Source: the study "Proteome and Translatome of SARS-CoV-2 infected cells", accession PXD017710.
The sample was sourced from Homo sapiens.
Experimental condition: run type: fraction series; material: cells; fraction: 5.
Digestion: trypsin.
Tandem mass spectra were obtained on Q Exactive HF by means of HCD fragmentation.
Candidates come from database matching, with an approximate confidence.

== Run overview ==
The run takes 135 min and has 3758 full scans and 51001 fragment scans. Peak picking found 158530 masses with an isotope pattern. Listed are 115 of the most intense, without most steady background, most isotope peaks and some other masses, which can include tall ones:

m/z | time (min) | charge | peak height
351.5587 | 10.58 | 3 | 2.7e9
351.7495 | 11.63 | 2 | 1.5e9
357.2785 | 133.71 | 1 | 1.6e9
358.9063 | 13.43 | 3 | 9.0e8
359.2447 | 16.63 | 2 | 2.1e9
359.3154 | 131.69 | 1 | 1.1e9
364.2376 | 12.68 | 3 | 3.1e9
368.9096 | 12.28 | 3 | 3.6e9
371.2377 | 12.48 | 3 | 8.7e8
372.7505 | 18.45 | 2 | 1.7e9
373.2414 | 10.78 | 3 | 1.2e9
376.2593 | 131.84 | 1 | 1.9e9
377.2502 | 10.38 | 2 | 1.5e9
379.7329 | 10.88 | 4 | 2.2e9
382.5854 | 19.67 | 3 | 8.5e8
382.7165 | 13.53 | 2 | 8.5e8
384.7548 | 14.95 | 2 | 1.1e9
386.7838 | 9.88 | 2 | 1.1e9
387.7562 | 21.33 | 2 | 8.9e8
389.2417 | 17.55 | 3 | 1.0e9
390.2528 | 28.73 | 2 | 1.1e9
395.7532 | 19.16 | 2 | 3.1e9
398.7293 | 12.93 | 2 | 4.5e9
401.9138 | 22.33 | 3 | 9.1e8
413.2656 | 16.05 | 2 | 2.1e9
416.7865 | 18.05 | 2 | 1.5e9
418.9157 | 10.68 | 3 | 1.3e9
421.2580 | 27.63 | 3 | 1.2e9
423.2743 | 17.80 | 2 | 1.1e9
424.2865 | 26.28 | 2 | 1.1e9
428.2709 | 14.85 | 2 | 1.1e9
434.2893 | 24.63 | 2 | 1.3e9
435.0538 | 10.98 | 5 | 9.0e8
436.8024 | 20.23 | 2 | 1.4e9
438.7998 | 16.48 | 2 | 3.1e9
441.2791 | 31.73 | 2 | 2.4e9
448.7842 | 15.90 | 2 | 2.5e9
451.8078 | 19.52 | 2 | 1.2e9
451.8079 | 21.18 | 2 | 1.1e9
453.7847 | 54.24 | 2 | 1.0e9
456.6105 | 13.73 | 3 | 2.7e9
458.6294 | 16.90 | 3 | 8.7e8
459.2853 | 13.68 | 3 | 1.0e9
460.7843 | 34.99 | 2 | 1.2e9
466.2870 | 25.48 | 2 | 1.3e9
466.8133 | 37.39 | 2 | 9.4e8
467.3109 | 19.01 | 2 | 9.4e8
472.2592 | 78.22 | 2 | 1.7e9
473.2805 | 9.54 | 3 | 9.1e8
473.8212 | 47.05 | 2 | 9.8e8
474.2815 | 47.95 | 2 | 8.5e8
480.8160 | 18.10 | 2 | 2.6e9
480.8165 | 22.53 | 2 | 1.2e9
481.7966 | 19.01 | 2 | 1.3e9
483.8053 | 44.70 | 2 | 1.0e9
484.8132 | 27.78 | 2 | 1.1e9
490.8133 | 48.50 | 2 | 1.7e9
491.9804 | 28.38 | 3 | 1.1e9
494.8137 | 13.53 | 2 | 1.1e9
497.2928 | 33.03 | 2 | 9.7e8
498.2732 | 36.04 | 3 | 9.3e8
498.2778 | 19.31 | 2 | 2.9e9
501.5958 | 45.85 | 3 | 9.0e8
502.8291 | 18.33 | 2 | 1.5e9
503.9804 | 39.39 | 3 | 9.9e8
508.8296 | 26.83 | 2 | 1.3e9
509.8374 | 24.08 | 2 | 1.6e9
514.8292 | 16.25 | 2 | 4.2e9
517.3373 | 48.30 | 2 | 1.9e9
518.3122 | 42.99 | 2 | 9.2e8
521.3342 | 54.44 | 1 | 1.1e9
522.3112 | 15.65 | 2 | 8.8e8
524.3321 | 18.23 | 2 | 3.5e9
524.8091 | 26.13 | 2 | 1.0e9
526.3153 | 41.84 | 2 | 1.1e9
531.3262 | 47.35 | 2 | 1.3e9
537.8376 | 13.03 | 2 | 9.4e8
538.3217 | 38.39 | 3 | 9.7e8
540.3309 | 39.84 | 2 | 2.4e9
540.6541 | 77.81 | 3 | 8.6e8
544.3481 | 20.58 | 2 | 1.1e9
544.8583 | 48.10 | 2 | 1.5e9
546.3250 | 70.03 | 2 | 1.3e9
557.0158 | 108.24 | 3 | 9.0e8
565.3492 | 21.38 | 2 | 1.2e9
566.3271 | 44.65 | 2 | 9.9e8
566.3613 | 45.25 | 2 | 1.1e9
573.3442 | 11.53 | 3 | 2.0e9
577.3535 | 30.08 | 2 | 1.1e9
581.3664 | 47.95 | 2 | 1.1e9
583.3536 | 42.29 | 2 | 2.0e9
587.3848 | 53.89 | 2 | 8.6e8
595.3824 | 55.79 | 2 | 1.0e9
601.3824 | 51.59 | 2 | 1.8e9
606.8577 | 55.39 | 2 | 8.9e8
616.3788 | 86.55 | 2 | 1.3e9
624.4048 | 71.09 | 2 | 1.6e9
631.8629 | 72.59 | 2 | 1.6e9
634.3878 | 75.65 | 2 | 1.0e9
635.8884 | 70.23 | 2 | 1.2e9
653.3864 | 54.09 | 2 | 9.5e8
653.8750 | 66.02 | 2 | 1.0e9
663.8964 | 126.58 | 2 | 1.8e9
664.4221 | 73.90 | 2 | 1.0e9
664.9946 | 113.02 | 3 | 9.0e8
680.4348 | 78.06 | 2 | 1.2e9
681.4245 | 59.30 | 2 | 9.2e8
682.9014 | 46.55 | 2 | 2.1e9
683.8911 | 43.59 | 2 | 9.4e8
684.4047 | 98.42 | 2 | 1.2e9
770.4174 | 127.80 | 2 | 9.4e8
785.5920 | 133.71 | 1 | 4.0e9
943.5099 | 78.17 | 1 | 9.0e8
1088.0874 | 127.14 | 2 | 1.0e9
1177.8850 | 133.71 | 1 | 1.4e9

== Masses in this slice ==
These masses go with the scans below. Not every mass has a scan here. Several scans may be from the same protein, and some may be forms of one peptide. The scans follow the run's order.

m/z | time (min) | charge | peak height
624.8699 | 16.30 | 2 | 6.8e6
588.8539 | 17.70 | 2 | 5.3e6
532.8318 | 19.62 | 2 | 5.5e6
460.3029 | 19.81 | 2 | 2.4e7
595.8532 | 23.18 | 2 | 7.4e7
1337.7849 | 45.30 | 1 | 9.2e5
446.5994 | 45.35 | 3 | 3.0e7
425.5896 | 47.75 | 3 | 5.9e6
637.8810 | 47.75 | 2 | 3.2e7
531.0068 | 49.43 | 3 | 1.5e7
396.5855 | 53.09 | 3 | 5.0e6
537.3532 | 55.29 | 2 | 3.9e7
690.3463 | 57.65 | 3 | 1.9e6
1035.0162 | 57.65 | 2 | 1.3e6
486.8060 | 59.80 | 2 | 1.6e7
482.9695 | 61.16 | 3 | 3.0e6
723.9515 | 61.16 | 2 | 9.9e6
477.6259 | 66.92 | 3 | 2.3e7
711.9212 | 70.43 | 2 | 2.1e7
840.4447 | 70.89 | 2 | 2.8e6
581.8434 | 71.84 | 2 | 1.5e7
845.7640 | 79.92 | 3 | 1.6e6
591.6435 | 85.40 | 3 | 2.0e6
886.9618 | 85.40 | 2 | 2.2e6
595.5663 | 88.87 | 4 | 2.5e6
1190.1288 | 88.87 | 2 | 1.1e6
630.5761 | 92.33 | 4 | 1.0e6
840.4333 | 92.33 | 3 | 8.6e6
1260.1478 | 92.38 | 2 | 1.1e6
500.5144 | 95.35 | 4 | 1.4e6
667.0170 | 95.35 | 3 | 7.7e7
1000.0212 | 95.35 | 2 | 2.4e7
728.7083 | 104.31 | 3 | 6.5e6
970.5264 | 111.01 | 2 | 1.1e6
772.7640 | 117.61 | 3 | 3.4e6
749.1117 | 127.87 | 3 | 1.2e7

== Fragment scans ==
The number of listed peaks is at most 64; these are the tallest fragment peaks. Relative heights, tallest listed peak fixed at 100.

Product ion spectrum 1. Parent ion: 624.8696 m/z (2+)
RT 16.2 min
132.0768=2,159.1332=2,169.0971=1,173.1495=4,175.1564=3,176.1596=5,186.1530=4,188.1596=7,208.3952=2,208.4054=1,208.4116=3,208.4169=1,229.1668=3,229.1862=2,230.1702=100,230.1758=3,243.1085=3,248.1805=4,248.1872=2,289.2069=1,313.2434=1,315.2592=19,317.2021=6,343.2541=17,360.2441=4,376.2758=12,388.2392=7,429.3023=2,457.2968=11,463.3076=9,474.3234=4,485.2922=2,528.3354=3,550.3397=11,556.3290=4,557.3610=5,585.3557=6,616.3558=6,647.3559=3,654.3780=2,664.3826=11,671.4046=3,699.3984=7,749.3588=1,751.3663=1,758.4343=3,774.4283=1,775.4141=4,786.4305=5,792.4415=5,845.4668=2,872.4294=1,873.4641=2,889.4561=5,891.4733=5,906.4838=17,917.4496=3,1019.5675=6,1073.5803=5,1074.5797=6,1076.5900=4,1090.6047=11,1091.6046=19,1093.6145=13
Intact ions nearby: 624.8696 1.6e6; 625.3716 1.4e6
Assignments:
* 376.2758 = y1
* 463.3076 = y2
* 550.3397 = y3
* 664.3826 = y4
* 792.4415 = y5
* 906.4838 = y6
* 343.2541 = b1
* 457.2968 = b2
* 585.3557 = b3
* 699.3984 = b4
* 786.4305 = b5
* 873.4641 = b6
* 647.3559 = y4-NH3
* 774.4283 = y5-H2O
* 775.4141 = y5-NH3
* 889.4561 = y6-NH3
* 315.2592 = a1
* 429.3023 = a2
* 557.3610 = a3
* 671.4046 = a4
* 758.4343 = a5
* 845.4668 = a6
* 616.3558 = p-NH3 2+
* 230.1702 = tag ion
Sequence: [+229.1629]-INQNSSK[+229.1629] 99%

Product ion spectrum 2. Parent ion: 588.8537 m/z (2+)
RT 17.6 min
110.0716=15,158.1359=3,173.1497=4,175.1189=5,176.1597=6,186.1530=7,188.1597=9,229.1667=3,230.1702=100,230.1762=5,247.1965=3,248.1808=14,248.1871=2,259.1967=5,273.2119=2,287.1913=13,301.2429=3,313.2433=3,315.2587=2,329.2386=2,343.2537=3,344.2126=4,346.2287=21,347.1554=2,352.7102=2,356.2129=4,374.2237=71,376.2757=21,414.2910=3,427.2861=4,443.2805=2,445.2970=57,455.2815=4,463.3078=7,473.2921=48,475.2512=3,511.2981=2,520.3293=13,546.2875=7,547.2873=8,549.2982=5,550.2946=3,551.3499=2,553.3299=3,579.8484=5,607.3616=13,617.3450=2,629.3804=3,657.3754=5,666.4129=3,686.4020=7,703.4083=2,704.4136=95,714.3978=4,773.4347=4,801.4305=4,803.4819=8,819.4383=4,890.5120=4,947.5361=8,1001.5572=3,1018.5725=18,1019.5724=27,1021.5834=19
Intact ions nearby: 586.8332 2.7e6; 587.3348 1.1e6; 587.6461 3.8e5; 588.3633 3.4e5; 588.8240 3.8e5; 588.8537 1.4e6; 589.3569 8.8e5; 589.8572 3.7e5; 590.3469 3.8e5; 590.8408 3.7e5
Assignments:
* 376.2757 = y1
* 463.3078 = y2
* 520.3293 = y3
* 607.3616 = y4
* 704.4136 = y5
* 352.7102 = y5 2+
* 803.4819 = y6
* 890.5120 = y7
* 287.1913 = b1
* 374.2237 = b2
* 473.2921 = b3
* 657.3754 = b5
* 714.3978 = b6
* 801.4305 = b7
* 686.4020 = y5-H2O
* 356.2129 = b2-H2O
* 455.2815 = b3-H2O
* 259.1967 = a1
* 346.2287 = a2
* 445.2970 = a3
* 629.3804 = a5
* 773.4347 = a7
* 579.8484 = p-H2O 2+
* 230.1702 = tag ion
Sequence: [+229.1629]-GSVPSGSK[+229.1629] 99%

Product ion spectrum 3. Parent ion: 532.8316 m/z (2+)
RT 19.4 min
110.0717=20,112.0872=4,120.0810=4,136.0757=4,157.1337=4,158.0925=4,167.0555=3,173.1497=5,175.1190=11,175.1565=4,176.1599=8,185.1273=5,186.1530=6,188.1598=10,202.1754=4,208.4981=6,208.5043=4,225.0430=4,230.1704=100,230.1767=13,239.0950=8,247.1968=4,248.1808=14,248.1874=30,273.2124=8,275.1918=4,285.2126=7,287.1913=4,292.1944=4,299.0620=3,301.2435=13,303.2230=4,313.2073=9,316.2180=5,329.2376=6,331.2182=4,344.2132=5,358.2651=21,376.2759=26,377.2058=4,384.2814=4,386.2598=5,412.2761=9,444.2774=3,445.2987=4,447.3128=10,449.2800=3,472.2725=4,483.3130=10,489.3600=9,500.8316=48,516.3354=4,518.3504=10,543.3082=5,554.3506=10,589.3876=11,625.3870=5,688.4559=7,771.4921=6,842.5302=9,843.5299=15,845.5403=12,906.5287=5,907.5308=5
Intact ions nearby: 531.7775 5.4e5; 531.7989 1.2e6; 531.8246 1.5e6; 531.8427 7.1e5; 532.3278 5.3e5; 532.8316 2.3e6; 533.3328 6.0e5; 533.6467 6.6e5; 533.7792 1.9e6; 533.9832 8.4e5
Assignments: none made
Sequence: not identified

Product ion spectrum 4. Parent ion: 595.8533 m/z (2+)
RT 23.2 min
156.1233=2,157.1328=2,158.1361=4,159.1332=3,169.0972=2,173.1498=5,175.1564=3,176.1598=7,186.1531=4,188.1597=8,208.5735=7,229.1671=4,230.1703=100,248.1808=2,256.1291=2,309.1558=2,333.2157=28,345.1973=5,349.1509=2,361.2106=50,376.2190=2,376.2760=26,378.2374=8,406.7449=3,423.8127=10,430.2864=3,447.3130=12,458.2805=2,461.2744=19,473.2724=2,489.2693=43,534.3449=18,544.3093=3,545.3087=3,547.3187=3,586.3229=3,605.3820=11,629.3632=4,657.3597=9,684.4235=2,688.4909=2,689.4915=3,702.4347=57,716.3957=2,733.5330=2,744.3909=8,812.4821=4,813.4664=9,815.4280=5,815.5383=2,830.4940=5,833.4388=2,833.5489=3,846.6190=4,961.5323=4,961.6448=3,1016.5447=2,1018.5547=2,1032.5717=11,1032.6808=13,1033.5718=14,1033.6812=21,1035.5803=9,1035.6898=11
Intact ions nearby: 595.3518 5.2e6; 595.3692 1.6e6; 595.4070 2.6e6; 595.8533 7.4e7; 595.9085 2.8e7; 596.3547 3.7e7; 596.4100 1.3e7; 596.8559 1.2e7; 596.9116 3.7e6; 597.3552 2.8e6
Assignments:
* 376.2760 = y1
* 447.3130 = y2
* 534.3449 = y3
* 605.3820 = y4
* 702.4347 = y5
* 830.4940 = y6
* 361.2106 = b1
* 489.2693 = b2
* 586.3229 = b3
* 657.3597 = b4
* 744.3909 = b5
* 815.4280 = b6
* 430.2864 = y2-NH3
* 684.4235 = y5-H2O
* 812.4821 = y6-H2O
* 813.4664 = y6-NH3
* 406.7449 = y6-H2O 2+
* 333.2157 = a1
* 461.2744 = a2
* 629.3632 = a4
* 716.3957 = a5
* 169.0972 = int PA
* 256.1291 = int PAS
* 230.1703 = tag ion
Sequence: [+229.1629]-MQPASAK[+229.1629] 99%

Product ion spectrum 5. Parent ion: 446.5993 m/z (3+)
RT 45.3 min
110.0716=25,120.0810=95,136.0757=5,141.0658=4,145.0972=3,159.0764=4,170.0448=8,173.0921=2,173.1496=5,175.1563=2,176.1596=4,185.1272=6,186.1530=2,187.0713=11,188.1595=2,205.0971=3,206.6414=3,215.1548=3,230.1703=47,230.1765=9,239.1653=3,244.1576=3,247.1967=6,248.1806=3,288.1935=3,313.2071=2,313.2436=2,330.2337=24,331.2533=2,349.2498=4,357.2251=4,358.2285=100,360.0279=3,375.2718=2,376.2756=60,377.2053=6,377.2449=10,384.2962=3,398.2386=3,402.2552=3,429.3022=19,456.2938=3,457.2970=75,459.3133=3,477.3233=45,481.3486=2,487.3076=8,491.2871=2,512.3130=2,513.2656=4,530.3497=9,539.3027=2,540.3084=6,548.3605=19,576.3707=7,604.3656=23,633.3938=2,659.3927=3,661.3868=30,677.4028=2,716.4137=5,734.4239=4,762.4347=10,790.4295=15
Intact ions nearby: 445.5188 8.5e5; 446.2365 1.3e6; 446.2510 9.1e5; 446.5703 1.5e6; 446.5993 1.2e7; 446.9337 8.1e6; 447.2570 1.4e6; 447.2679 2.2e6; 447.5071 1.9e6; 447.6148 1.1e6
Assignments:
* 376.2756 = y1
* 477.3233 = y2
* 239.1653 = y2 2+
* 548.3605 = y3
* 677.4028 = y4
* 734.4239 = y5
* 358.2285 = b1
* 457.2970 = b2
* 604.3656 = b3
* 661.3868 = b4
* 790.4295 = b5
* 459.3133 = y2-H2O
* 530.3497 = y3-H2O
* 659.3927 = y4-H2O
* 716.4137 = y5-H2O
* 330.2337 = a1
* 429.3022 = a2
* 576.3707 = a3
* 633.3938 = a4
* 762.4347 = a5
* 145.0972 = int AT-CO
* 159.0764 = int GE-CO
* 173.0921 = int AT
* 187.0713 = int GE
* 205.0971 = int FG
* 120.0810 = Imm-F
* 230.1703 = tag ion
Sequence: [+229.1629]-QVFGEATK[+229.1629] 99%

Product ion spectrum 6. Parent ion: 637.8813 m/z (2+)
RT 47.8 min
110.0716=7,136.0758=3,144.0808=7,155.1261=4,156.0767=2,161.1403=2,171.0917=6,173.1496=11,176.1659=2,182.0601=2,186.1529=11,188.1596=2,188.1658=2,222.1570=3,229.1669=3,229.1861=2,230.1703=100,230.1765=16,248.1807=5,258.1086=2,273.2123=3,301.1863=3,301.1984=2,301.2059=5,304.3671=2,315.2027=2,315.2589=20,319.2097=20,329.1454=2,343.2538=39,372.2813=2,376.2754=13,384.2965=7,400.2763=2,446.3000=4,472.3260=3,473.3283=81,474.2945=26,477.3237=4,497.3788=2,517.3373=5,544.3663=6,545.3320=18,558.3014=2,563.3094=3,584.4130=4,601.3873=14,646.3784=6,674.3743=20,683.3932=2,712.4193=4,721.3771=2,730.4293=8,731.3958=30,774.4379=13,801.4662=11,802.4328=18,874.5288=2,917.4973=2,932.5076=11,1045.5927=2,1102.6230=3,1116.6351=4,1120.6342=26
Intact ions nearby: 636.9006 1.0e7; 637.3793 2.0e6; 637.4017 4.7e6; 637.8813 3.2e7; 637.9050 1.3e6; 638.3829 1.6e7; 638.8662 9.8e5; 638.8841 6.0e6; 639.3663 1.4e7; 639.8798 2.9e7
Assignments:
* 376.2754 = y1
* 473.3283 = y2
* 544.3663 = y3
* 601.3873 = y4
* 301.1984 = y4 2+
* 730.4293 = y5
* 801.4662 = y6
* 932.5076 = y7
* 343.2538 = b1
* 474.2945 = b2
* 545.3320 = b3
* 674.3743 = b4
* 731.3958 = b5
* 802.4328 = b6
* 712.4193 = y5-H2O
* 315.2589 = a1
* 446.3000 = a2
* 517.3373 = a3
* 646.3784 = a4
* 774.4379 = a6
* 258.1086 = int AEG
* 329.1454 = int AEGA
* 230.1703 = tag ion
Sequence: [+229.1629]-LMAEGAPK[+229.1629] 99%

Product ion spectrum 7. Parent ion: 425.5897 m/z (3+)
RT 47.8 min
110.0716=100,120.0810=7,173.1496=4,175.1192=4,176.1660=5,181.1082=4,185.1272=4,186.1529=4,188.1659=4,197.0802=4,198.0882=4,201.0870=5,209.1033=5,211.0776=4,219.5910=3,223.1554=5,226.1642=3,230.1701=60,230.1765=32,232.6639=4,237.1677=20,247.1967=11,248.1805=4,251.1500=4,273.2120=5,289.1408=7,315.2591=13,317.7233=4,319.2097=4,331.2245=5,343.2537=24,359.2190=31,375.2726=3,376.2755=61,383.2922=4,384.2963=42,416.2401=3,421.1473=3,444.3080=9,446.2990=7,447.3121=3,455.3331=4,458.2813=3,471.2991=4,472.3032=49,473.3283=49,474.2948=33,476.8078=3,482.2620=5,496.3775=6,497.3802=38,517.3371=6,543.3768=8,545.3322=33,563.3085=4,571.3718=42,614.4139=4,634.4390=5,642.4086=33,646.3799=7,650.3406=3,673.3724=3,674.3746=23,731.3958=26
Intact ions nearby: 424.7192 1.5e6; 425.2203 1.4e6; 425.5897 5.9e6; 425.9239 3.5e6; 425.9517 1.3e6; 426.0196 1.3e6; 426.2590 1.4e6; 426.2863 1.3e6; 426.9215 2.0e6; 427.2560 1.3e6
Same neutral mass as scan 6, at another charge and at about the same time. Recurring here: that scan's b1, b2, b3, b4, b5, y1 and y2.
Assignments:
* 376.2755 = y1
* 473.3283 = y2
* 237.1677 = y2 2+
* 343.2537 = b1
* 474.2948 = b2
* 545.3322 = b3
* 674.3746 = b4
* 731.3958 = b5
* 315.2591 = a1
* 446.2990 = a2
* 517.3371 = a3
* 646.3799 = a4
* 230.1701 = tag ion
Sequence: [+229.1629]-LMAEGAPK[+229.1629] 99%

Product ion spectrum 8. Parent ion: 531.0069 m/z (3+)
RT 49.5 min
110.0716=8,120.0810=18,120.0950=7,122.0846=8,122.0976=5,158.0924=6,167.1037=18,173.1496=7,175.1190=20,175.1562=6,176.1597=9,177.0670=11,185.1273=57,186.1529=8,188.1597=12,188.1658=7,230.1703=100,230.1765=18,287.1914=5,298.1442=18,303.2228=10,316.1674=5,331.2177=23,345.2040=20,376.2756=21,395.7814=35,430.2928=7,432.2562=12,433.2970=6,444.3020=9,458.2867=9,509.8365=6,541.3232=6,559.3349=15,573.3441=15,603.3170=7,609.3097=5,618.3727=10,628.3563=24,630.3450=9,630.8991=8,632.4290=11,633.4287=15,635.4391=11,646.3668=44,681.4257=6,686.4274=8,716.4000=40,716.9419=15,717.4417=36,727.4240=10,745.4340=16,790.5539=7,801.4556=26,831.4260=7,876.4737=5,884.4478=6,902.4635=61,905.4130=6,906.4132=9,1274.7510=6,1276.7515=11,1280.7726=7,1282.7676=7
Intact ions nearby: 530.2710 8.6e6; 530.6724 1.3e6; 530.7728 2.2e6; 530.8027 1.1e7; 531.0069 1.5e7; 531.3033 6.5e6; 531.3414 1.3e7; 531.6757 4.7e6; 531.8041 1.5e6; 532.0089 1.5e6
Assignments:
* 376.2756 = y1
* 790.5539 = y3
* 395.7814 = y3 2+
* 509.8365 = y5 2+
* 630.8991 = y7 2+
* 331.2177 = b1
* 444.3020 = b2
* 573.3441 = b3
* 686.4274 = b4
* 801.4556 = b5
* 303.2228 = a1
* 230.1703 = tag ion
Sequence: [+229.1629]-TIELDGK[+229.1629]K[+229.1629] 98%

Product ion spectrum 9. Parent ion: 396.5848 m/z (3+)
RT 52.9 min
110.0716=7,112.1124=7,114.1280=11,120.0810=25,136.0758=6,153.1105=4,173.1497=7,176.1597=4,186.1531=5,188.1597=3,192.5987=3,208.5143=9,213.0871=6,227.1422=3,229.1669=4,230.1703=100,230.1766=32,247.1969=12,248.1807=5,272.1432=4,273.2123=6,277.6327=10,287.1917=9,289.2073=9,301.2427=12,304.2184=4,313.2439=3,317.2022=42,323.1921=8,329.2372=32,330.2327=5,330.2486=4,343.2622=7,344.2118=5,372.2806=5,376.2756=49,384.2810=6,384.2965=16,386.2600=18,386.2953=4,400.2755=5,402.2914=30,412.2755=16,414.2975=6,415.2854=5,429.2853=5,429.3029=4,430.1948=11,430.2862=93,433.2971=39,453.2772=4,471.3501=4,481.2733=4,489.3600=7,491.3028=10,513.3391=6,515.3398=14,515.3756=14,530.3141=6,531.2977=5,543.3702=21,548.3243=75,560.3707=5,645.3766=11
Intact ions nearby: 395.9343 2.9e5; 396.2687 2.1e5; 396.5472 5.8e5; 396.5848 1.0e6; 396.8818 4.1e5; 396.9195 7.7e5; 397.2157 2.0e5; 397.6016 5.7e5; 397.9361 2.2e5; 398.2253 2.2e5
Assignments:
* 376.2756 = y1
* 433.2971 = y2
* 548.3243 = y3
* 645.3766 = y4
* 323.1921 = y4 2+
* 329.2372 = b1
* 430.2862 = b2
* 543.3702 = b3
* 415.2854 = y2-H2O
* 530.3141 = y3-H2O
* 531.2977 = y3-NH3
* 412.2755 = b2-H2O
* 301.2427 = a1
* 402.2914 = a2
* 515.3756 = a3
* 213.0871 = int PD
* 230.1703 = tag ion
Sequence: [+229.1629]-VTLPDGK[+229.1629] 80%; else [+229.1629]-SILPGDK[+229.1629] 15%
The fragments do not clearly separate these candidates.

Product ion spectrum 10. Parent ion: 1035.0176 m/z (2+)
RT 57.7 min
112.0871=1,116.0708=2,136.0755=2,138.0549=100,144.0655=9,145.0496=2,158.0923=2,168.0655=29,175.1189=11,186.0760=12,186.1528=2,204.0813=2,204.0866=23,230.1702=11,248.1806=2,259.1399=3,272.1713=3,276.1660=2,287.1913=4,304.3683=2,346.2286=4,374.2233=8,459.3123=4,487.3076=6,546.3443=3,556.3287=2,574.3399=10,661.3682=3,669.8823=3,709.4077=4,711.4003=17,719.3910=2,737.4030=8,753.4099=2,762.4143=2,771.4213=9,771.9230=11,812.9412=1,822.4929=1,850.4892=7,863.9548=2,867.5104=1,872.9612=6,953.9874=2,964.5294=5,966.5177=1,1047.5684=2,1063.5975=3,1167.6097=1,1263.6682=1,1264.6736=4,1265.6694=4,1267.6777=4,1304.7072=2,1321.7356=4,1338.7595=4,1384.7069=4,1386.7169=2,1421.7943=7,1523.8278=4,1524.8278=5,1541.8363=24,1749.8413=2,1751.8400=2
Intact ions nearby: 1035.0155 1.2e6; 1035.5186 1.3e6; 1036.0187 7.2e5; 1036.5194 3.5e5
Assignments:
* 175.1189 = y1
* 276.1660 = y2
* 287.1913 = b1
* 374.2233 = b2
* 487.3076 = b3
* 574.3399 = b4
* 737.4030 = b5
* 850.4892 = b6
* 964.5294 = b7
* 1063.5975 = b8
* 158.0923 = y1-NH3
* 259.1399 = y2-NH3
* 556.3287 = b4-H2O
* 719.3910 = b5-H2O
* 346.2286 = a2
* 459.3123 = a3
* 546.3443 = a4
* 709.4077 = a5
* 822.4929 = a6
* 138.0549 = ox HexNAc fragment
* 144.0655 = ox HexNAc fragment
* 168.0655 = ox HexNAc-2H2O
* 186.0760 = ox HexNAc-H2O
* 204.0866 = ox HexNAc
* 669.8823 = Y0 2+
* 771.4213 = Y1 2+
* 872.9612 = Y2 2+
* 953.9874 = Y3 2+
* 1338.7595 = Y0
* 1541.8363 = Y1
* 112.0871 = Imm-R-NH3
* 136.0755 = Imm-Y
* 230.1702 = tag ion
* 771.9230 = Y1 2+ M+1
Sequence: [+229.1629]-GSLSYLN[+730.2644]VTR 90%

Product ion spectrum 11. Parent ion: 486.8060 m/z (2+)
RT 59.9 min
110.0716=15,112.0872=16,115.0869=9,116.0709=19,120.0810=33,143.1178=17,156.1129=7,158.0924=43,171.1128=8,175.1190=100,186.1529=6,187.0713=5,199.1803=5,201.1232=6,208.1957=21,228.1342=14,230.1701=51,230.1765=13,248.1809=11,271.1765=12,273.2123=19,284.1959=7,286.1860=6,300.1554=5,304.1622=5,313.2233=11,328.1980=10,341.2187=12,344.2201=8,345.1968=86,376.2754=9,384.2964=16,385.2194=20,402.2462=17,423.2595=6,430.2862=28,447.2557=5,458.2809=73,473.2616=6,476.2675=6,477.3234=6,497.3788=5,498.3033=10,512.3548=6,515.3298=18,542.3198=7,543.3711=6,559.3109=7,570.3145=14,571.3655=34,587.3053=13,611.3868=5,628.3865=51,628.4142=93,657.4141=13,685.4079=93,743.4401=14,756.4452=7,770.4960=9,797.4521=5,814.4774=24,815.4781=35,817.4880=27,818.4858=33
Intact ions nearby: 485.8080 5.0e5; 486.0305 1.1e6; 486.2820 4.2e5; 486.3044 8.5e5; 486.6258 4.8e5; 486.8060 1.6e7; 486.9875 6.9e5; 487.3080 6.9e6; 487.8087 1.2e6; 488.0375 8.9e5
Assignments:
* 175.1190 = y1
* 402.2462 = y4
* 515.3298 = y5
* 628.4142 = y6
* 345.1968 = b1
* 458.2809 = b2
* 571.3655 = b3
* 628.3865 = b4
* 685.4079 = b5
* 158.0924 = y1-NH3
* 271.1765 = y2-NH3
* 328.1980 = y3-NH3
* 385.2194 = y4-NH3
* 498.3033 = y5-NH3
* 611.3868 = y6-NH3
* 430.2862 = a2
* 543.3711 = a3
* 657.4141 = a5
* 143.1178 = int LG-CO
* 171.1128 = int LG
* 228.1342 = int LGG
* 284.1959 = int ILG
* 341.2187 = int ILGG
* 112.0872 = Imm-R-NH3
* 230.1701 = tag ion
Sequence: [+229.1629]-DILGGIR 70%; else [+229.1629]-DILGGLR 30%
The I/L forms fit the peaks equally well.

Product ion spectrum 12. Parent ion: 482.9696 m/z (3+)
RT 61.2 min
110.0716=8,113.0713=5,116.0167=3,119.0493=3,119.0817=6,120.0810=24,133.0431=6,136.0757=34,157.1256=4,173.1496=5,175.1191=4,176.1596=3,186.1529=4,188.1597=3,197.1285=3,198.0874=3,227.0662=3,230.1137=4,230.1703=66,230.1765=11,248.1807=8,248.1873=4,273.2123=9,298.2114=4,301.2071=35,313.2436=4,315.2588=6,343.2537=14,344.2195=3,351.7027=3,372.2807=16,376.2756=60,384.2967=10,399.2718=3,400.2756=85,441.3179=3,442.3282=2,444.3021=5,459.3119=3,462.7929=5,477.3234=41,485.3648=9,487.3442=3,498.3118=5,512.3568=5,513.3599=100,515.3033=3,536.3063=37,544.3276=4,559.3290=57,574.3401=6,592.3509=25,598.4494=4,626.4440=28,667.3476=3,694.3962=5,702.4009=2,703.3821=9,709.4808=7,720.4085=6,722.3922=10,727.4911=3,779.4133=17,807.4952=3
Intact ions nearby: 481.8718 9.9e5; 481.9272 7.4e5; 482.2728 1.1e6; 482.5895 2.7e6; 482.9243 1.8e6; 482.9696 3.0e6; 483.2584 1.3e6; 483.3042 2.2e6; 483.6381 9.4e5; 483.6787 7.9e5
Assignments:
* 376.2756 = y1
* 477.3234 = y2
* 592.3509 = y3
* 720.4085 = y4
* 301.2071 = b1
* 400.2756 = b2
* 513.3599 = b3
* 626.4440 = b4
* 727.4911 = b5
* 459.3119 = y2-H2O
* 574.3401 = y3-H2O
* 702.4009 = y4-H2O
* 703.3821 = y4-NH3
* 351.7027 = y4-H2O 2+
* 709.4808 = b5-H2O
* 273.2123 = a1
* 372.2807 = a2
* 485.3648 = a3
* 598.4494 = a4
* 230.1137 = int TQ
* 230.1703 = tag ion
Sequence: [+229.1629]-AVLLTQDTK[+229.1629] 99%

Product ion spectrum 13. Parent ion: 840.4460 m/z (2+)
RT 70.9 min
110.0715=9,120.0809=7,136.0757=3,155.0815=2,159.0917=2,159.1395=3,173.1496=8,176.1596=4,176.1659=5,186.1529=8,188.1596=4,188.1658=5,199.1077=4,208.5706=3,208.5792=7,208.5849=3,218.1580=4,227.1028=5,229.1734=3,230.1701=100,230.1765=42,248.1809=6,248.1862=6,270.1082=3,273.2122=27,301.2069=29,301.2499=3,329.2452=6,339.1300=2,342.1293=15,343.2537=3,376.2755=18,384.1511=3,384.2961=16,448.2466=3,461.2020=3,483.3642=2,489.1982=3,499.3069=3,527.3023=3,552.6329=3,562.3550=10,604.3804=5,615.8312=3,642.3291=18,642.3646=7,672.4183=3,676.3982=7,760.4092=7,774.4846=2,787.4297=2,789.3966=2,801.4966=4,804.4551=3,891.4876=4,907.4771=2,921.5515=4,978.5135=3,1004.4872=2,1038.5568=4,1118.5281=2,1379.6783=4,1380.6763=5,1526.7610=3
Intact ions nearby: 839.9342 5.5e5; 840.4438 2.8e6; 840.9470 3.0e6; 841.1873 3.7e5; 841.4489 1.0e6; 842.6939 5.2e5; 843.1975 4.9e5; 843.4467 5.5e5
Assignments:
* 376.2755 = y1
* 562.3550 = y2
* 676.3982 = y3
* 804.4551 = y4
* 891.4876 = y5
* 1038.5568 = y6
* 1379.6783 = y9
* 301.2069 = b1
* 527.3023 = b3
* 642.3291 = b4
* 789.3966 = b5
* 1004.4872 = b7
* 1118.5281 = b8
* 787.4297 = y4-NH3
* 273.2122 = a1
* 499.3069 = a3
* 342.1293 = int PED
* 489.1982 = int PEDF
* 120.0809 = Imm-F
* 159.0917 = Imm-W
* 230.1701 = tag ion
* 1380.6763 = y9 M+1
Sequence: [+229.1629]-APEDFSQNWK[+229.1629] 99%

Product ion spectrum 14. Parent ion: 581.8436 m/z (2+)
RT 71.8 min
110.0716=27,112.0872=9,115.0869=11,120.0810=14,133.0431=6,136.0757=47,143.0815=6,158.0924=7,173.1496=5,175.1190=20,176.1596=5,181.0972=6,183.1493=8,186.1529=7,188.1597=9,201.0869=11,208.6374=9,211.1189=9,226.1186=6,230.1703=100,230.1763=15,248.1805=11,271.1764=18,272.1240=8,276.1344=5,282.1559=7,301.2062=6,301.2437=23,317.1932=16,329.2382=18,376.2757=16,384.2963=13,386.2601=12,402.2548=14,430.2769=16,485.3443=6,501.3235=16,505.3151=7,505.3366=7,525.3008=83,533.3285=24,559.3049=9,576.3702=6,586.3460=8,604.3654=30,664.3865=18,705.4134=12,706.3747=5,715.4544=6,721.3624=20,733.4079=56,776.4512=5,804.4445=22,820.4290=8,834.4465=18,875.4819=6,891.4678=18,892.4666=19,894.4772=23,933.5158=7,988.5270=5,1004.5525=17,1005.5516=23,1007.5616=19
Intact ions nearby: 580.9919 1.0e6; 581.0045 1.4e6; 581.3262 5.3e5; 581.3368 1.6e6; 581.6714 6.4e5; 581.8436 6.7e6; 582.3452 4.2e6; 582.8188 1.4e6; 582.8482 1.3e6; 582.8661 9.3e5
Assignments:
* 430.2769 = y4
* 834.4465 = y8
* 329.2382 = b1
* 386.2601 = b2
* 533.3285 = b3
* 604.3654 = b4
* 733.4079 = b5
* 804.4445 = b6
* 875.4819 = b7
* 271.1764 = y2-NH3
* 301.2437 = a1
* 505.3366 = a3
* 576.3702 = a4
* 705.4134 = a5
* 776.4512 = a6
* 272.1240 = int AEA
* 276.1344 = int GFA
* 112.0872 = Imm-R-NH3
* 120.0810 = Imm-F
* 230.1703 = tag ion
Sequence: [+229.1629]-VGFAEAARL 99%

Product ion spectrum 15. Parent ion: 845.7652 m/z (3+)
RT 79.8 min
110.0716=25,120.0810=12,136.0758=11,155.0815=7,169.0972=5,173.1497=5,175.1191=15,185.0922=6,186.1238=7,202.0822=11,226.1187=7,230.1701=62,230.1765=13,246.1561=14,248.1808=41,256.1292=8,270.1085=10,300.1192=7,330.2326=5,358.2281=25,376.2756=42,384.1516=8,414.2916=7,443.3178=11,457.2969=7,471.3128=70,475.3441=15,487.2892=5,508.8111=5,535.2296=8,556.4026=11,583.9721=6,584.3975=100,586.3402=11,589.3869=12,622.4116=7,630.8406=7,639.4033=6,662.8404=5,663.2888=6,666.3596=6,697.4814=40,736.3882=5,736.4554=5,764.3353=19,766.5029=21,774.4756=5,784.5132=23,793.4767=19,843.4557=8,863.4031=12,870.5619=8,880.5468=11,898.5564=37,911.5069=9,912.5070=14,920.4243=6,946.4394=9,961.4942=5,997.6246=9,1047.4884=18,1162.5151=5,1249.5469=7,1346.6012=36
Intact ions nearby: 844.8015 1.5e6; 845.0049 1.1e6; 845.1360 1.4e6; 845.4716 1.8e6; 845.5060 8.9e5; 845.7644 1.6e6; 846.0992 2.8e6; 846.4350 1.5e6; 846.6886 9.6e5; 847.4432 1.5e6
Assignments:
* 175.1191 = y1
* 246.1561 = y2
* 535.2296 = y4
* 663.2888 = y5
* 764.3353 = y6
* 863.4031 = y7
* 358.2281 = b2
* 471.3128 = b3
* 584.3975 = b4
* 697.4814 = b5
* 784.5132 = b6
* 898.5564 = b7
* 997.6246 = b8
* 946.4394 = y8-CH4SO
* 1047.4884 = y9-CH4SO
* 1162.5151 = y10-CH4SO
* 1249.5469 = y11-CH4SO
* 1346.6012 = y12-CH4SO
* 766.5029 = b6-H2O
* 880.5468 = b7-H2O
* 330.2326 = a2
* 443.3178 = a3
* 556.4026 = a4
* 870.5619 = a7
* 185.0922 = int PS
* 202.0822 = int SN
* 226.1187 = int QP
* 300.1192 = int PSD
* 230.1701 = tag ion
Sequence: [+229.1629]-GALILSNVQPSDTM[+15.9949]VTQC[+57.0215]EAR 99%

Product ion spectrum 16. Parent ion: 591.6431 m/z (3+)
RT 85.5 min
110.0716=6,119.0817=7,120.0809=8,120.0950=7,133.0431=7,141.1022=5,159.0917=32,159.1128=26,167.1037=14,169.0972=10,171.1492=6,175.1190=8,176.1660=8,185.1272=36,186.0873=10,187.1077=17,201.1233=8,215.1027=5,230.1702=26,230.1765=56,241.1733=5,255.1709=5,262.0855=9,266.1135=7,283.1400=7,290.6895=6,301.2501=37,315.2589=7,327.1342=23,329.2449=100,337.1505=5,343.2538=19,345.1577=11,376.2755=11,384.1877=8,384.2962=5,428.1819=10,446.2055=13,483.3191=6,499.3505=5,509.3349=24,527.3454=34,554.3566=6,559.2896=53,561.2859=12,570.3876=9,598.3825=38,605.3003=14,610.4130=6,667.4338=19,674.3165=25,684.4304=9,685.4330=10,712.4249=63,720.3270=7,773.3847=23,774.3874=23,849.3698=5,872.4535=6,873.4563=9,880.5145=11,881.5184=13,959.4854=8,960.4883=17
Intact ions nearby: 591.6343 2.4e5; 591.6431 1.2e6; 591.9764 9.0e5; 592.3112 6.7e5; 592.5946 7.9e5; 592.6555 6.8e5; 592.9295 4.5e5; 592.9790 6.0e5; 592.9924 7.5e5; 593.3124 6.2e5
Assignments:
* 175.1190 = y1
* 605.3003 = y6
* 720.3270 = y7
* 849.3698 = y8
* 343.2538 = b1
* 610.4130 = b4
* 667.4338 = b5
* 315.2589 = a1
* 159.0917 = Imm-W
* 230.1702 = tag ion
Sequence: [+229.1629]-LPLGGWAEDGQSASR 90%

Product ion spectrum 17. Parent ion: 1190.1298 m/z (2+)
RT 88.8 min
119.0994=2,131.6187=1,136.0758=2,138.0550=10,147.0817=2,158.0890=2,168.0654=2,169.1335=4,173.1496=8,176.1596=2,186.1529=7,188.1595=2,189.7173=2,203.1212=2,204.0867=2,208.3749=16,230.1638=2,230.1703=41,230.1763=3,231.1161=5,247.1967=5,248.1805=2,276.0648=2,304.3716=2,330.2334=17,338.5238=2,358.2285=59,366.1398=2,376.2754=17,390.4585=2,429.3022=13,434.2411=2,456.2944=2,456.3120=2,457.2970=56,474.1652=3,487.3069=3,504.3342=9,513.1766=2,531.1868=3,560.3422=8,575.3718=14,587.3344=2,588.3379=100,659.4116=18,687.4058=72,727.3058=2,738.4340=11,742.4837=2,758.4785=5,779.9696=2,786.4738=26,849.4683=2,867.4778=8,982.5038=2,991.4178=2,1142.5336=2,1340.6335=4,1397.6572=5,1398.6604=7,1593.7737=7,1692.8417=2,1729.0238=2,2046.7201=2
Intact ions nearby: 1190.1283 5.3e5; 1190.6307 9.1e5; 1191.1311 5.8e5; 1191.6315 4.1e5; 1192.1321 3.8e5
Assignments:
* 376.2754 = y1
* 504.3342 = y2
* 575.3718 = y3
* 738.4340 = y4
* 867.4778 = y5
* 982.5038 = y6
* 1142.5336 = y7
* 1340.6335 = y9
* 1397.6572 = y10
* 1593.7737 = y12
* 1692.8417 = y13
* 358.2285 = b1
* 457.2970 = b2
* 588.3379 = b3
* 687.4058 = b4
* 786.4738 = b5
* 487.3069 = y2-NH3
* 849.4683 = y5-H2O
* 330.2334 = a1
* 429.3022 = a2
* 560.3422 = a3
* 659.4116 = a4
* 758.4785 = a5
* 203.1212 = int VM-CO
* 231.1161 = int VM
* 276.0648 = int C[+57.0215]D
* 474.1652 = int PTC[+57.0215]D
* 136.0758 = Imm-Y
* 230.1703 = tag ion
* 1398.6604 = y10 M+1
Sequence: [+229.1629]-QVMVVPVGPTC[+57.0215]DEYAQK[+229.1629] 99%

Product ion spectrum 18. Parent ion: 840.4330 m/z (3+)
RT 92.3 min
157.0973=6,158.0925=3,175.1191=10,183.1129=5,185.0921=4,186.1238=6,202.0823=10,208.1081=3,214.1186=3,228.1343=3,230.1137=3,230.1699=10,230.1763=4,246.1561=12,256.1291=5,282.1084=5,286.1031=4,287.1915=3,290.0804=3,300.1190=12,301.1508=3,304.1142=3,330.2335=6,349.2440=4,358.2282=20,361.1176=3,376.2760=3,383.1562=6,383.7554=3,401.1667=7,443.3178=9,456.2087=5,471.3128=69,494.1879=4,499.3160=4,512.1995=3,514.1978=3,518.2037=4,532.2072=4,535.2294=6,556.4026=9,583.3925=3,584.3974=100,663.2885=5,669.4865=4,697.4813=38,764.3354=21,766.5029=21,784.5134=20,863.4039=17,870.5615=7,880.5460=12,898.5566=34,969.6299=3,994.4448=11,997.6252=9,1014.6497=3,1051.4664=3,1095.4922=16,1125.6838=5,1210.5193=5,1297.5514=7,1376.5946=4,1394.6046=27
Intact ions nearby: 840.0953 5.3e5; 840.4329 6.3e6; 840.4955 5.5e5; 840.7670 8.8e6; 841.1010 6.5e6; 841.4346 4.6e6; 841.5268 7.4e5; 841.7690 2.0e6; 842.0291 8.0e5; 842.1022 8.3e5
Relative to scan 15, this peptide measures about 16.00 Da lighter. Recurring here: that scan's b7, b8, y1, y2, y4, y5, y6 and y7.
Assignments:
* 175.1191 = y1
* 246.1561 = y2
* 535.2294 = y4
* 663.2885 = y5
* 764.3354 = y6
* 863.4039 = y7
* 994.4448 = y8
* 1095.4922 = y9
* 1210.5193 = y10
* 1297.5514 = y11
* 1394.6046 = y12
* 287.1915 = b1
* 358.2282 = b2
* 471.3128 = b3
* 584.3974 = b4
* 697.4813 = b5
* 784.5134 = b6
* 898.5566 = b7
* 997.6252 = b8
* 1125.6838 = b9
* 158.0925 = y1-NH3
* 518.2037 = y4-NH3
* 1376.5946 = y12-H2O
* 766.5029 = b6-H2O
* 880.5460 = b7-H2O
* 330.2335 = a2
* 443.3178 = a3
* 556.4026 = a4
* 669.4865 = a5
* 870.5615 = a7
* 969.6299 = a8
* 157.0973 = int PS-CO
* 185.0921 = int PS
* 186.1238 = int NV-CO
* 202.0823 = int SN
* 214.1186 = int NV
* 228.1343 = int VQ
* 230.1137 = int TQ
* 282.1084 = int PSD-H2O
* 286.1031 = int SDT-H2O
* 290.0804 = int C[+57.0215]E
* 300.1190 = int PSD
* 301.1508 = int SNV
* 304.1142 = int SDT
* 361.1176 = int C[+57.0215]EA
* 401.1667 = int PSDT
* 532.2072 = int PSDTM
* 230.1699 = tag ion
Sequence: [+229.1629]-GALILSNVQPSDTMVTQC[+57.0215]EAR 99%

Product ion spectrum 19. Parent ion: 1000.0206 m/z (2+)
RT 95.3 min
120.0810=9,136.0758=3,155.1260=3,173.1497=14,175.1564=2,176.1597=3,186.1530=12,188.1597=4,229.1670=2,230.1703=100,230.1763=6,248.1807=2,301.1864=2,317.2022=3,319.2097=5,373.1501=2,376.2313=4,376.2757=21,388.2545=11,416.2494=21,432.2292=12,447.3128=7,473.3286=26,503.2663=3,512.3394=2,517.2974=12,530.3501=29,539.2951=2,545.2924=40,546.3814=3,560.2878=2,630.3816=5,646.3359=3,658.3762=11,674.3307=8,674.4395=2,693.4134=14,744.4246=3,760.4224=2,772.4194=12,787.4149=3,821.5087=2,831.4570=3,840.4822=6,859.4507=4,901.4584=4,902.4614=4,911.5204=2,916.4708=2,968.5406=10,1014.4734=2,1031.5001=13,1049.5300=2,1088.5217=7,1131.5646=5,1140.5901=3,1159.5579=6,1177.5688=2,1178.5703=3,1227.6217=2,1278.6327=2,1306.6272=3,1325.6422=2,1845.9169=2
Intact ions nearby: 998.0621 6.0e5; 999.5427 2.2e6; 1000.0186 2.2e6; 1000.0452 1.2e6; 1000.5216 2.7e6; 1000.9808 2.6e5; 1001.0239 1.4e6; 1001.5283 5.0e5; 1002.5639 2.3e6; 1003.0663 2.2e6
Assignments:
* 376.2757 = y1
* 473.3286 = y2
* 530.3501 = y3
* 693.4134 = y4
* 840.4822 = y5
* 911.5204 = y6
* 968.5406 = y7
* 1140.5901 = y9
* 1227.6217 = y10
* 416.2494 = b1
* 545.2924 = b2
* 658.3762 = b3
* 772.4194 = b4
* 859.4507 = b5
* 916.4708 = b6
* 1031.5001 = b7
* 1088.5217 = b8
* 1159.5579 = b9
* 1306.6272 = b10
* 512.3394 = y3-H2O
* 1014.4734 = b7-NH3
* 388.2545 = a1
* 517.2974 = a2
* 630.3816 = a3
* 744.4246 = a4
* 831.4570 = a5
* 1131.5646 = a9
* 1278.6327 = a10
* 120.0810 = Imm-F
* 136.0758 = Imm-Y
* 230.1703 = tag ion
Sequence: [+229.1629]-WELNSGDGAFYGPK[+229.1629] 99%

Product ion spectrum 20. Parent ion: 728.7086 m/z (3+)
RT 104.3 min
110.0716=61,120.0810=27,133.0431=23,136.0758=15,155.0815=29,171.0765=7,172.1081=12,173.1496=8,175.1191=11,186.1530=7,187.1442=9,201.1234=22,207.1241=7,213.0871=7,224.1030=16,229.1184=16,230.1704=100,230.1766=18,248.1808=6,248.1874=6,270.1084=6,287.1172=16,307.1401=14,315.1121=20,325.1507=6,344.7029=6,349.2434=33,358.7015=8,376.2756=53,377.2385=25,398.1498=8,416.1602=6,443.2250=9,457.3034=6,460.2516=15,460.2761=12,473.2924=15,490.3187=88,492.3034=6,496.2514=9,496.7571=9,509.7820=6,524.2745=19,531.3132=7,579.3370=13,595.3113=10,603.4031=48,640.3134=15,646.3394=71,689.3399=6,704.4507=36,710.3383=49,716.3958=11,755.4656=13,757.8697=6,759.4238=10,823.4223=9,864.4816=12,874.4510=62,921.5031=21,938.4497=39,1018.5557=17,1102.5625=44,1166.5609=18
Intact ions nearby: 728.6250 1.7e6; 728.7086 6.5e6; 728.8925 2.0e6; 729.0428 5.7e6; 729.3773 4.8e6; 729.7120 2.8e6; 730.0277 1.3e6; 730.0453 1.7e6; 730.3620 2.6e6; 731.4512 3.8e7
Assignments:
* 376.2756 = y1
* 490.3187 = y2
* 603.4031 = y3
* 704.4507 = y4
* 864.4816 = y5
* 921.5031 = y6
* 1018.5557 = y7
* 509.7820 = y7 2+
* 377.2385 = b1
* 524.2745 = b2
* 595.3113 = b3
* 710.3383 = b4
* 823.4223 = b5
* 938.4497 = b6
* 1166.5609 = b8
* 473.2924 = y2-NH3
* 460.2761 = b2-CH4SO
* 531.3132 = b3-CH4SO
* 646.3394 = b4-CH4SO
* 759.4238 = b5-CH4SO
* 874.4510 = b6-CH4SO
* 1102.5625 = b8-CH4SO
* 349.2434 = a1
* 270.1084 = int DPG
* 315.1121 = int PGC[+57.0215]
* 416.1602 = int PGC[+57.0215]T
* 120.0810 = Imm-F
* 133.0431 = Imm-C(cam)
* 230.1704 = tag ion
Sequence: [+229.1629]-FM[+15.9949]ADIDLDPGC[+57.0215]TLNK[+229.1629] 99%

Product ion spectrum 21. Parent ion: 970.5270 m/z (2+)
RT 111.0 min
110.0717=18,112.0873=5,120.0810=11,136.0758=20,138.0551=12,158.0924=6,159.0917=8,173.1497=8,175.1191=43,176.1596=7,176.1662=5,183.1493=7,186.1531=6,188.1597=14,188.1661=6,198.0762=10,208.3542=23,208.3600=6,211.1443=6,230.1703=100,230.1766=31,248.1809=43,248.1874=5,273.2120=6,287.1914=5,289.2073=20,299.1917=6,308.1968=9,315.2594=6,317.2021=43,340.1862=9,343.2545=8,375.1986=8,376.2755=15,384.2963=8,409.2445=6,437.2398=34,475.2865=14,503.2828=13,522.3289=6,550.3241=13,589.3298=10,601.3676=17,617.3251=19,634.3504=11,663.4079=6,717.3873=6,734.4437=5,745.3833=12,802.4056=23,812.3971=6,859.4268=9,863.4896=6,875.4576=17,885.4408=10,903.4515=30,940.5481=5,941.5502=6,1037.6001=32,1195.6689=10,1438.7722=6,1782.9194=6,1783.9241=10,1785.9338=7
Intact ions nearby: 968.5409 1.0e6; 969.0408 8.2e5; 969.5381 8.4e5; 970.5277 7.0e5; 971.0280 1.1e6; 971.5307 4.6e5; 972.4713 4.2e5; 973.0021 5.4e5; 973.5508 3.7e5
Assignments:
* 175.1191 = y1
* 375.1986 = y3
* 601.3676 = y5
* 940.5481 = y8
* 1037.6001 = y9
* 1195.6689 = y11
* 317.2021 = b1
* 503.2828 = b2
* 617.3251 = b3
* 745.3833 = b4
* 802.4056 = b5
* 903.4515 = b6
* 158.0924 = y1-NH3
* 885.4408 = b6-H2O
* 289.2073 = a1
* 475.2865 = a2
* 589.3298 = a3
* 717.3873 = a4
* 875.4576 = a6
* 308.1968 = int PPL
* 340.1862 = int PLE
* 409.2445 = int TPPL
* 437.2398 = int PPLE
* 550.3241 = int PPLEL
* 663.4079 = int PPLELL
* 112.0873 = Imm-R-NH3
* 159.0917 = Imm-W
* 230.1703 = tag ion
* 941.5502 = y8 M+1
Sequence: [+229.1629]-SWNQGTPPLELLAER 99%

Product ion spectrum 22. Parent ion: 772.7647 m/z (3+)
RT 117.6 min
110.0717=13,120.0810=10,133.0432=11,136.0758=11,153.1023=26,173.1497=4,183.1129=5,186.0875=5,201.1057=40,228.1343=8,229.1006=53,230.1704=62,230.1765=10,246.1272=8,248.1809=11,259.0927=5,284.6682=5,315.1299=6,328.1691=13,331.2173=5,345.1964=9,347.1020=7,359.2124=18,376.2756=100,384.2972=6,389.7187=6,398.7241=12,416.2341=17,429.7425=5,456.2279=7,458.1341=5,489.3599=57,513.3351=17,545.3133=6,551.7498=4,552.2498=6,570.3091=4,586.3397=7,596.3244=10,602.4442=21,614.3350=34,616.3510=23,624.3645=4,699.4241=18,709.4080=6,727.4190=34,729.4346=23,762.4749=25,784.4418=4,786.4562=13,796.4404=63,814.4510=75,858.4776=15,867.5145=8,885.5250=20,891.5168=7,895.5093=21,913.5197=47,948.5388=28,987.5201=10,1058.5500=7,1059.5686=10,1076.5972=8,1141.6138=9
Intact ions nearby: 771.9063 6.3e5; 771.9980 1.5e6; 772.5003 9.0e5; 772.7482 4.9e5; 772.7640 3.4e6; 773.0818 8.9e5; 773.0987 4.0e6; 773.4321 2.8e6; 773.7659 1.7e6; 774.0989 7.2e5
Assignments:
* 376.2756 = y1
* 489.3599 = y2
* 602.4442 = y3
* 762.4749 = y4
* 891.5168 = y5
* 948.5388 = y6
* 1076.5972 = y7
* 359.2124 = b1
* 416.2341 = b2
* 614.3350 = b4
* 727.4190 = b5
* 814.4510 = b6
* 913.5197 = b7
* 1141.6138 = b9
* 1059.5686 = y7-NH3
* 596.3244 = b4-H2O
* 709.4080 = b5-H2O
* 796.4404 = b6-H2O
* 895.5093 = b7-H2O
* 331.2173 = a1
* 586.3397 = a4
* 699.4241 = a5
* 786.4562 = a6
* 885.5250 = a7
* 186.0875 = int QG
* 201.1057 = int PM-CO
* 228.1343 = int VQ
* 229.1006 = int PM
* 315.1299 = int QGE
* 328.1691 = int VPM
* 347.1020 = int GEC[+57.0215]
* 456.2279 = int PMVQ
* 133.0432 = Imm-C(cam)
* 230.1704 = tag ion
Sequence: [+229.1629]-EGPTLSVPMVQGEC[+57.0215]LLK[+229.1629] 99%

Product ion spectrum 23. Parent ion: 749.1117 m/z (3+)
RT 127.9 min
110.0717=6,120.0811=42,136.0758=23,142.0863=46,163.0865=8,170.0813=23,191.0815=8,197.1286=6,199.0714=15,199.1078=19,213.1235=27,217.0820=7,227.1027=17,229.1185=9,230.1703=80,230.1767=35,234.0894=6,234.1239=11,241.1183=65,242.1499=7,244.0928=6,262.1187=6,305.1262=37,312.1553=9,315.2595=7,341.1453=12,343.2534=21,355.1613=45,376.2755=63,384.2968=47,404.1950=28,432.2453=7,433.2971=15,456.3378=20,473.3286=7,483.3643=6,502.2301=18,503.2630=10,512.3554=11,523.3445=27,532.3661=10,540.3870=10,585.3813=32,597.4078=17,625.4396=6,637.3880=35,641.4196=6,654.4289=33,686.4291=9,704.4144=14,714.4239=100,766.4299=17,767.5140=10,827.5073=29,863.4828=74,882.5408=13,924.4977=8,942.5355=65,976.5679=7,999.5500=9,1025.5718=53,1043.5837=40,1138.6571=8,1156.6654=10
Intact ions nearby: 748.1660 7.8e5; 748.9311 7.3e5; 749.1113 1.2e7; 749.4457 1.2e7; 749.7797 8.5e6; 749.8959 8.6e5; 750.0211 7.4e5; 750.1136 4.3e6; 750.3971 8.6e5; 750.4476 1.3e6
Assignments:
* 376.2755 = y1
* 523.3445 = y2
* 637.3880 = y3
* 766.4299 = y4
* 863.4828 = y5
* 432.2453 = y5 2+
* 976.5679 = y6
* 343.2534 = b1
* 456.3378 = b2
* 585.3813 = b3
* 714.4239 = b4
* 827.5073 = b5
* 942.5355 = b6
* 1043.5837 = b7
* 1156.6654 = b8
* 1025.5718 = b7-H2O
* 1138.6571 = b8-H2O
* 315.2595 = a1
* 686.4291 = a4
* 199.0714 = int DT-H2O
* 199.1078 = int PE-CO
* 217.0820 = int DT
* 227.1027 = int PE
* 229.1185 = int ID
* 234.1239 = int NF-CO
* 244.0928 = int EN
* 262.1187 = int NF
* 341.1453 = int PEN
* 120.0811 = Imm-F
* 230.1703 = tag ion
Sequence: [+229.1629]-ILEEIDTLILPENFK[+229.1629] 99%

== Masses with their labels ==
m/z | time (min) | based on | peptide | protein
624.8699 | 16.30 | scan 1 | [+229.1629]-INQNSSK[+229.1629] | THUMPD3
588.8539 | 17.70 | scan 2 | [+229.1629]-GSVPSGSK[+229.1629] | REXO4
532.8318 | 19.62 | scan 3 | no label | -
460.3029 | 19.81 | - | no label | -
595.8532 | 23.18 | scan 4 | [+229.1629]-MQPASAK[+229.1629] | PTGES3
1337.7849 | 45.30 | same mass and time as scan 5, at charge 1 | [+229.1629]-QVFGEATK[+229.1629] | CTSD
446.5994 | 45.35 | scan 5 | [+229.1629]-QVFGEATK[+229.1629] | CTSD
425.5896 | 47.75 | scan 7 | [+229.1629]-LMAEGAPK[+229.1629] | L1CAM
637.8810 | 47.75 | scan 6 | [+229.1629]-LMAEGAPK[+229.1629] | L1CAM
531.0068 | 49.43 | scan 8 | [+229.1629]-TIELDGK[+229.1629]K[+229.1629] | RAB8B
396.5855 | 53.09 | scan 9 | [+229.1629]-VTLPDGK[+229.1629] (uncertain) | TARS1, if the peptide is right
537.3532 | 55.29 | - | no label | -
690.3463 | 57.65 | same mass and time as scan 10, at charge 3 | [+229.1629]-GSLSYLN[+730.2644]VTR | CTSD
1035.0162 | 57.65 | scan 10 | [+229.1629]-GSLSYLN[+730.2644]VTR | CTSD
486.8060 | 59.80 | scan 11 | [+229.1629]-DILGGIR (I or L uncertain) | GMPR2 (or a close relative)
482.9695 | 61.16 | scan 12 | [+229.1629]-AVLLTQDTK[+229.1629] | THUMPD3
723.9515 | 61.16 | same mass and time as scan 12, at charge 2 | [+229.1629]-AVLLTQDTK[+229.1629] | THUMPD3
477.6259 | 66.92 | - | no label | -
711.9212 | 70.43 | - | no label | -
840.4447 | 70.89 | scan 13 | [+229.1629]-APEDFSQNWK[+229.1629] | REXO4
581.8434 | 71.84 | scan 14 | [+229.1629]-VGFAEAARL | CTSD
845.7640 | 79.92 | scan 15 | [+229.1629]-GALILSNVQPSDTM[+15.9949]VTQC[+57.0215]EAR | L1CAM
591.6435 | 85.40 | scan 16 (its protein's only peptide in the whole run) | [+229.1629]-LPLGGWAEDGQSASR | ATG9A (rests on one peptide)
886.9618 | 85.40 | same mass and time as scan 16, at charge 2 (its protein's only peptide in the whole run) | [+229.1629]-LPLGGWAEDGQSASR | ATG9A (rests on one peptide)
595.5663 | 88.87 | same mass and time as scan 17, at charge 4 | [+229.1629]-QVMVVPVGPTC[+57.0215]DEYAQK[+229.1629] | TARS1
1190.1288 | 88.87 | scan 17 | [+229.1629]-QVMVVPVGPTC[+57.0215]DEYAQK[+229.1629] | TARS1
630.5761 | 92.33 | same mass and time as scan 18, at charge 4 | [+229.1629]-GALILSNVQPSDTMVTQC[+57.0215]EAR | L1CAM
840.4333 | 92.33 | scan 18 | [+229.1629]-GALILSNVQPSDTMVTQC[+57.0215]EAR | L1CAM
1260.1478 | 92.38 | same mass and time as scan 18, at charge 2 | [+229.1629]-GALILSNVQPSDTMVTQC[+57.0215]EAR | L1CAM
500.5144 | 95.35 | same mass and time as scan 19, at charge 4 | [+229.1629]-WELNSGDGAFYGPK[+229.1629] | TARS1
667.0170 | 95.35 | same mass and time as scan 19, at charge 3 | [+229.1629]-WELNSGDGAFYGPK[+229.1629] | TARS1
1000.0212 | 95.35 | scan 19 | [+229.1629]-WELNSGDGAFYGPK[+229.1629] | TARS1
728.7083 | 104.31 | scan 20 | [+229.1629]-FM[+15.9949]ADIDLDPGC[+57.0215]TLNK[+229.1629] | TARS1
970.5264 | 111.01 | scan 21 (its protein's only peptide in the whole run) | [+229.1629]-SWNQGTPPLELLAER | MICAL2 (rests on one peptide)
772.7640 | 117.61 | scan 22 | [+229.1629]-EGPTLSVPMVQGEC[+57.0215]LLK[+229.1629] | ELAC2
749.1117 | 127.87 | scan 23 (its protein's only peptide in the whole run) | [+229.1629]-ILEEIDTLILPENFK[+229.1629] | BAG1 (rests on one peptide)

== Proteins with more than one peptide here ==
- Scans 1 and 12: 2 peptides of tRNA (guanine(6)-N(2))-methyltransferase THUMP3 (THUMPD3, Q9BV44). These scans cover residues 149-155 and 441-449 of its 507 residues.
- Scans 2 and 13: 2 peptides of RNA exonuclease 4 (REXO4, Q9GZR2). These scans cover residues 62-71 and 130-137 of its 422 residues.
- Scans 5, 10 and 14: 3 peptides of Cathepsin D (CTSD, P07339). These scans cover residues 177-184, 257-266 and 404-412 of its 412 residues.
- Scans 6, 7, 15 and 18: 2 peptides of Neural cell adhesion molecule L1 (L1CAM, P32004). These scans cover residues 130-137 and 387-407 of its 1257 residues.
- Scans 17, 19 and 20: 3 peptides of Threonine--tRNA ligase 1, cytoplasmic (TARS1, P26639). These scans cover residues 530-543, 620-636 and 646-660 of its 723 residues. Scan 9 may belong here too.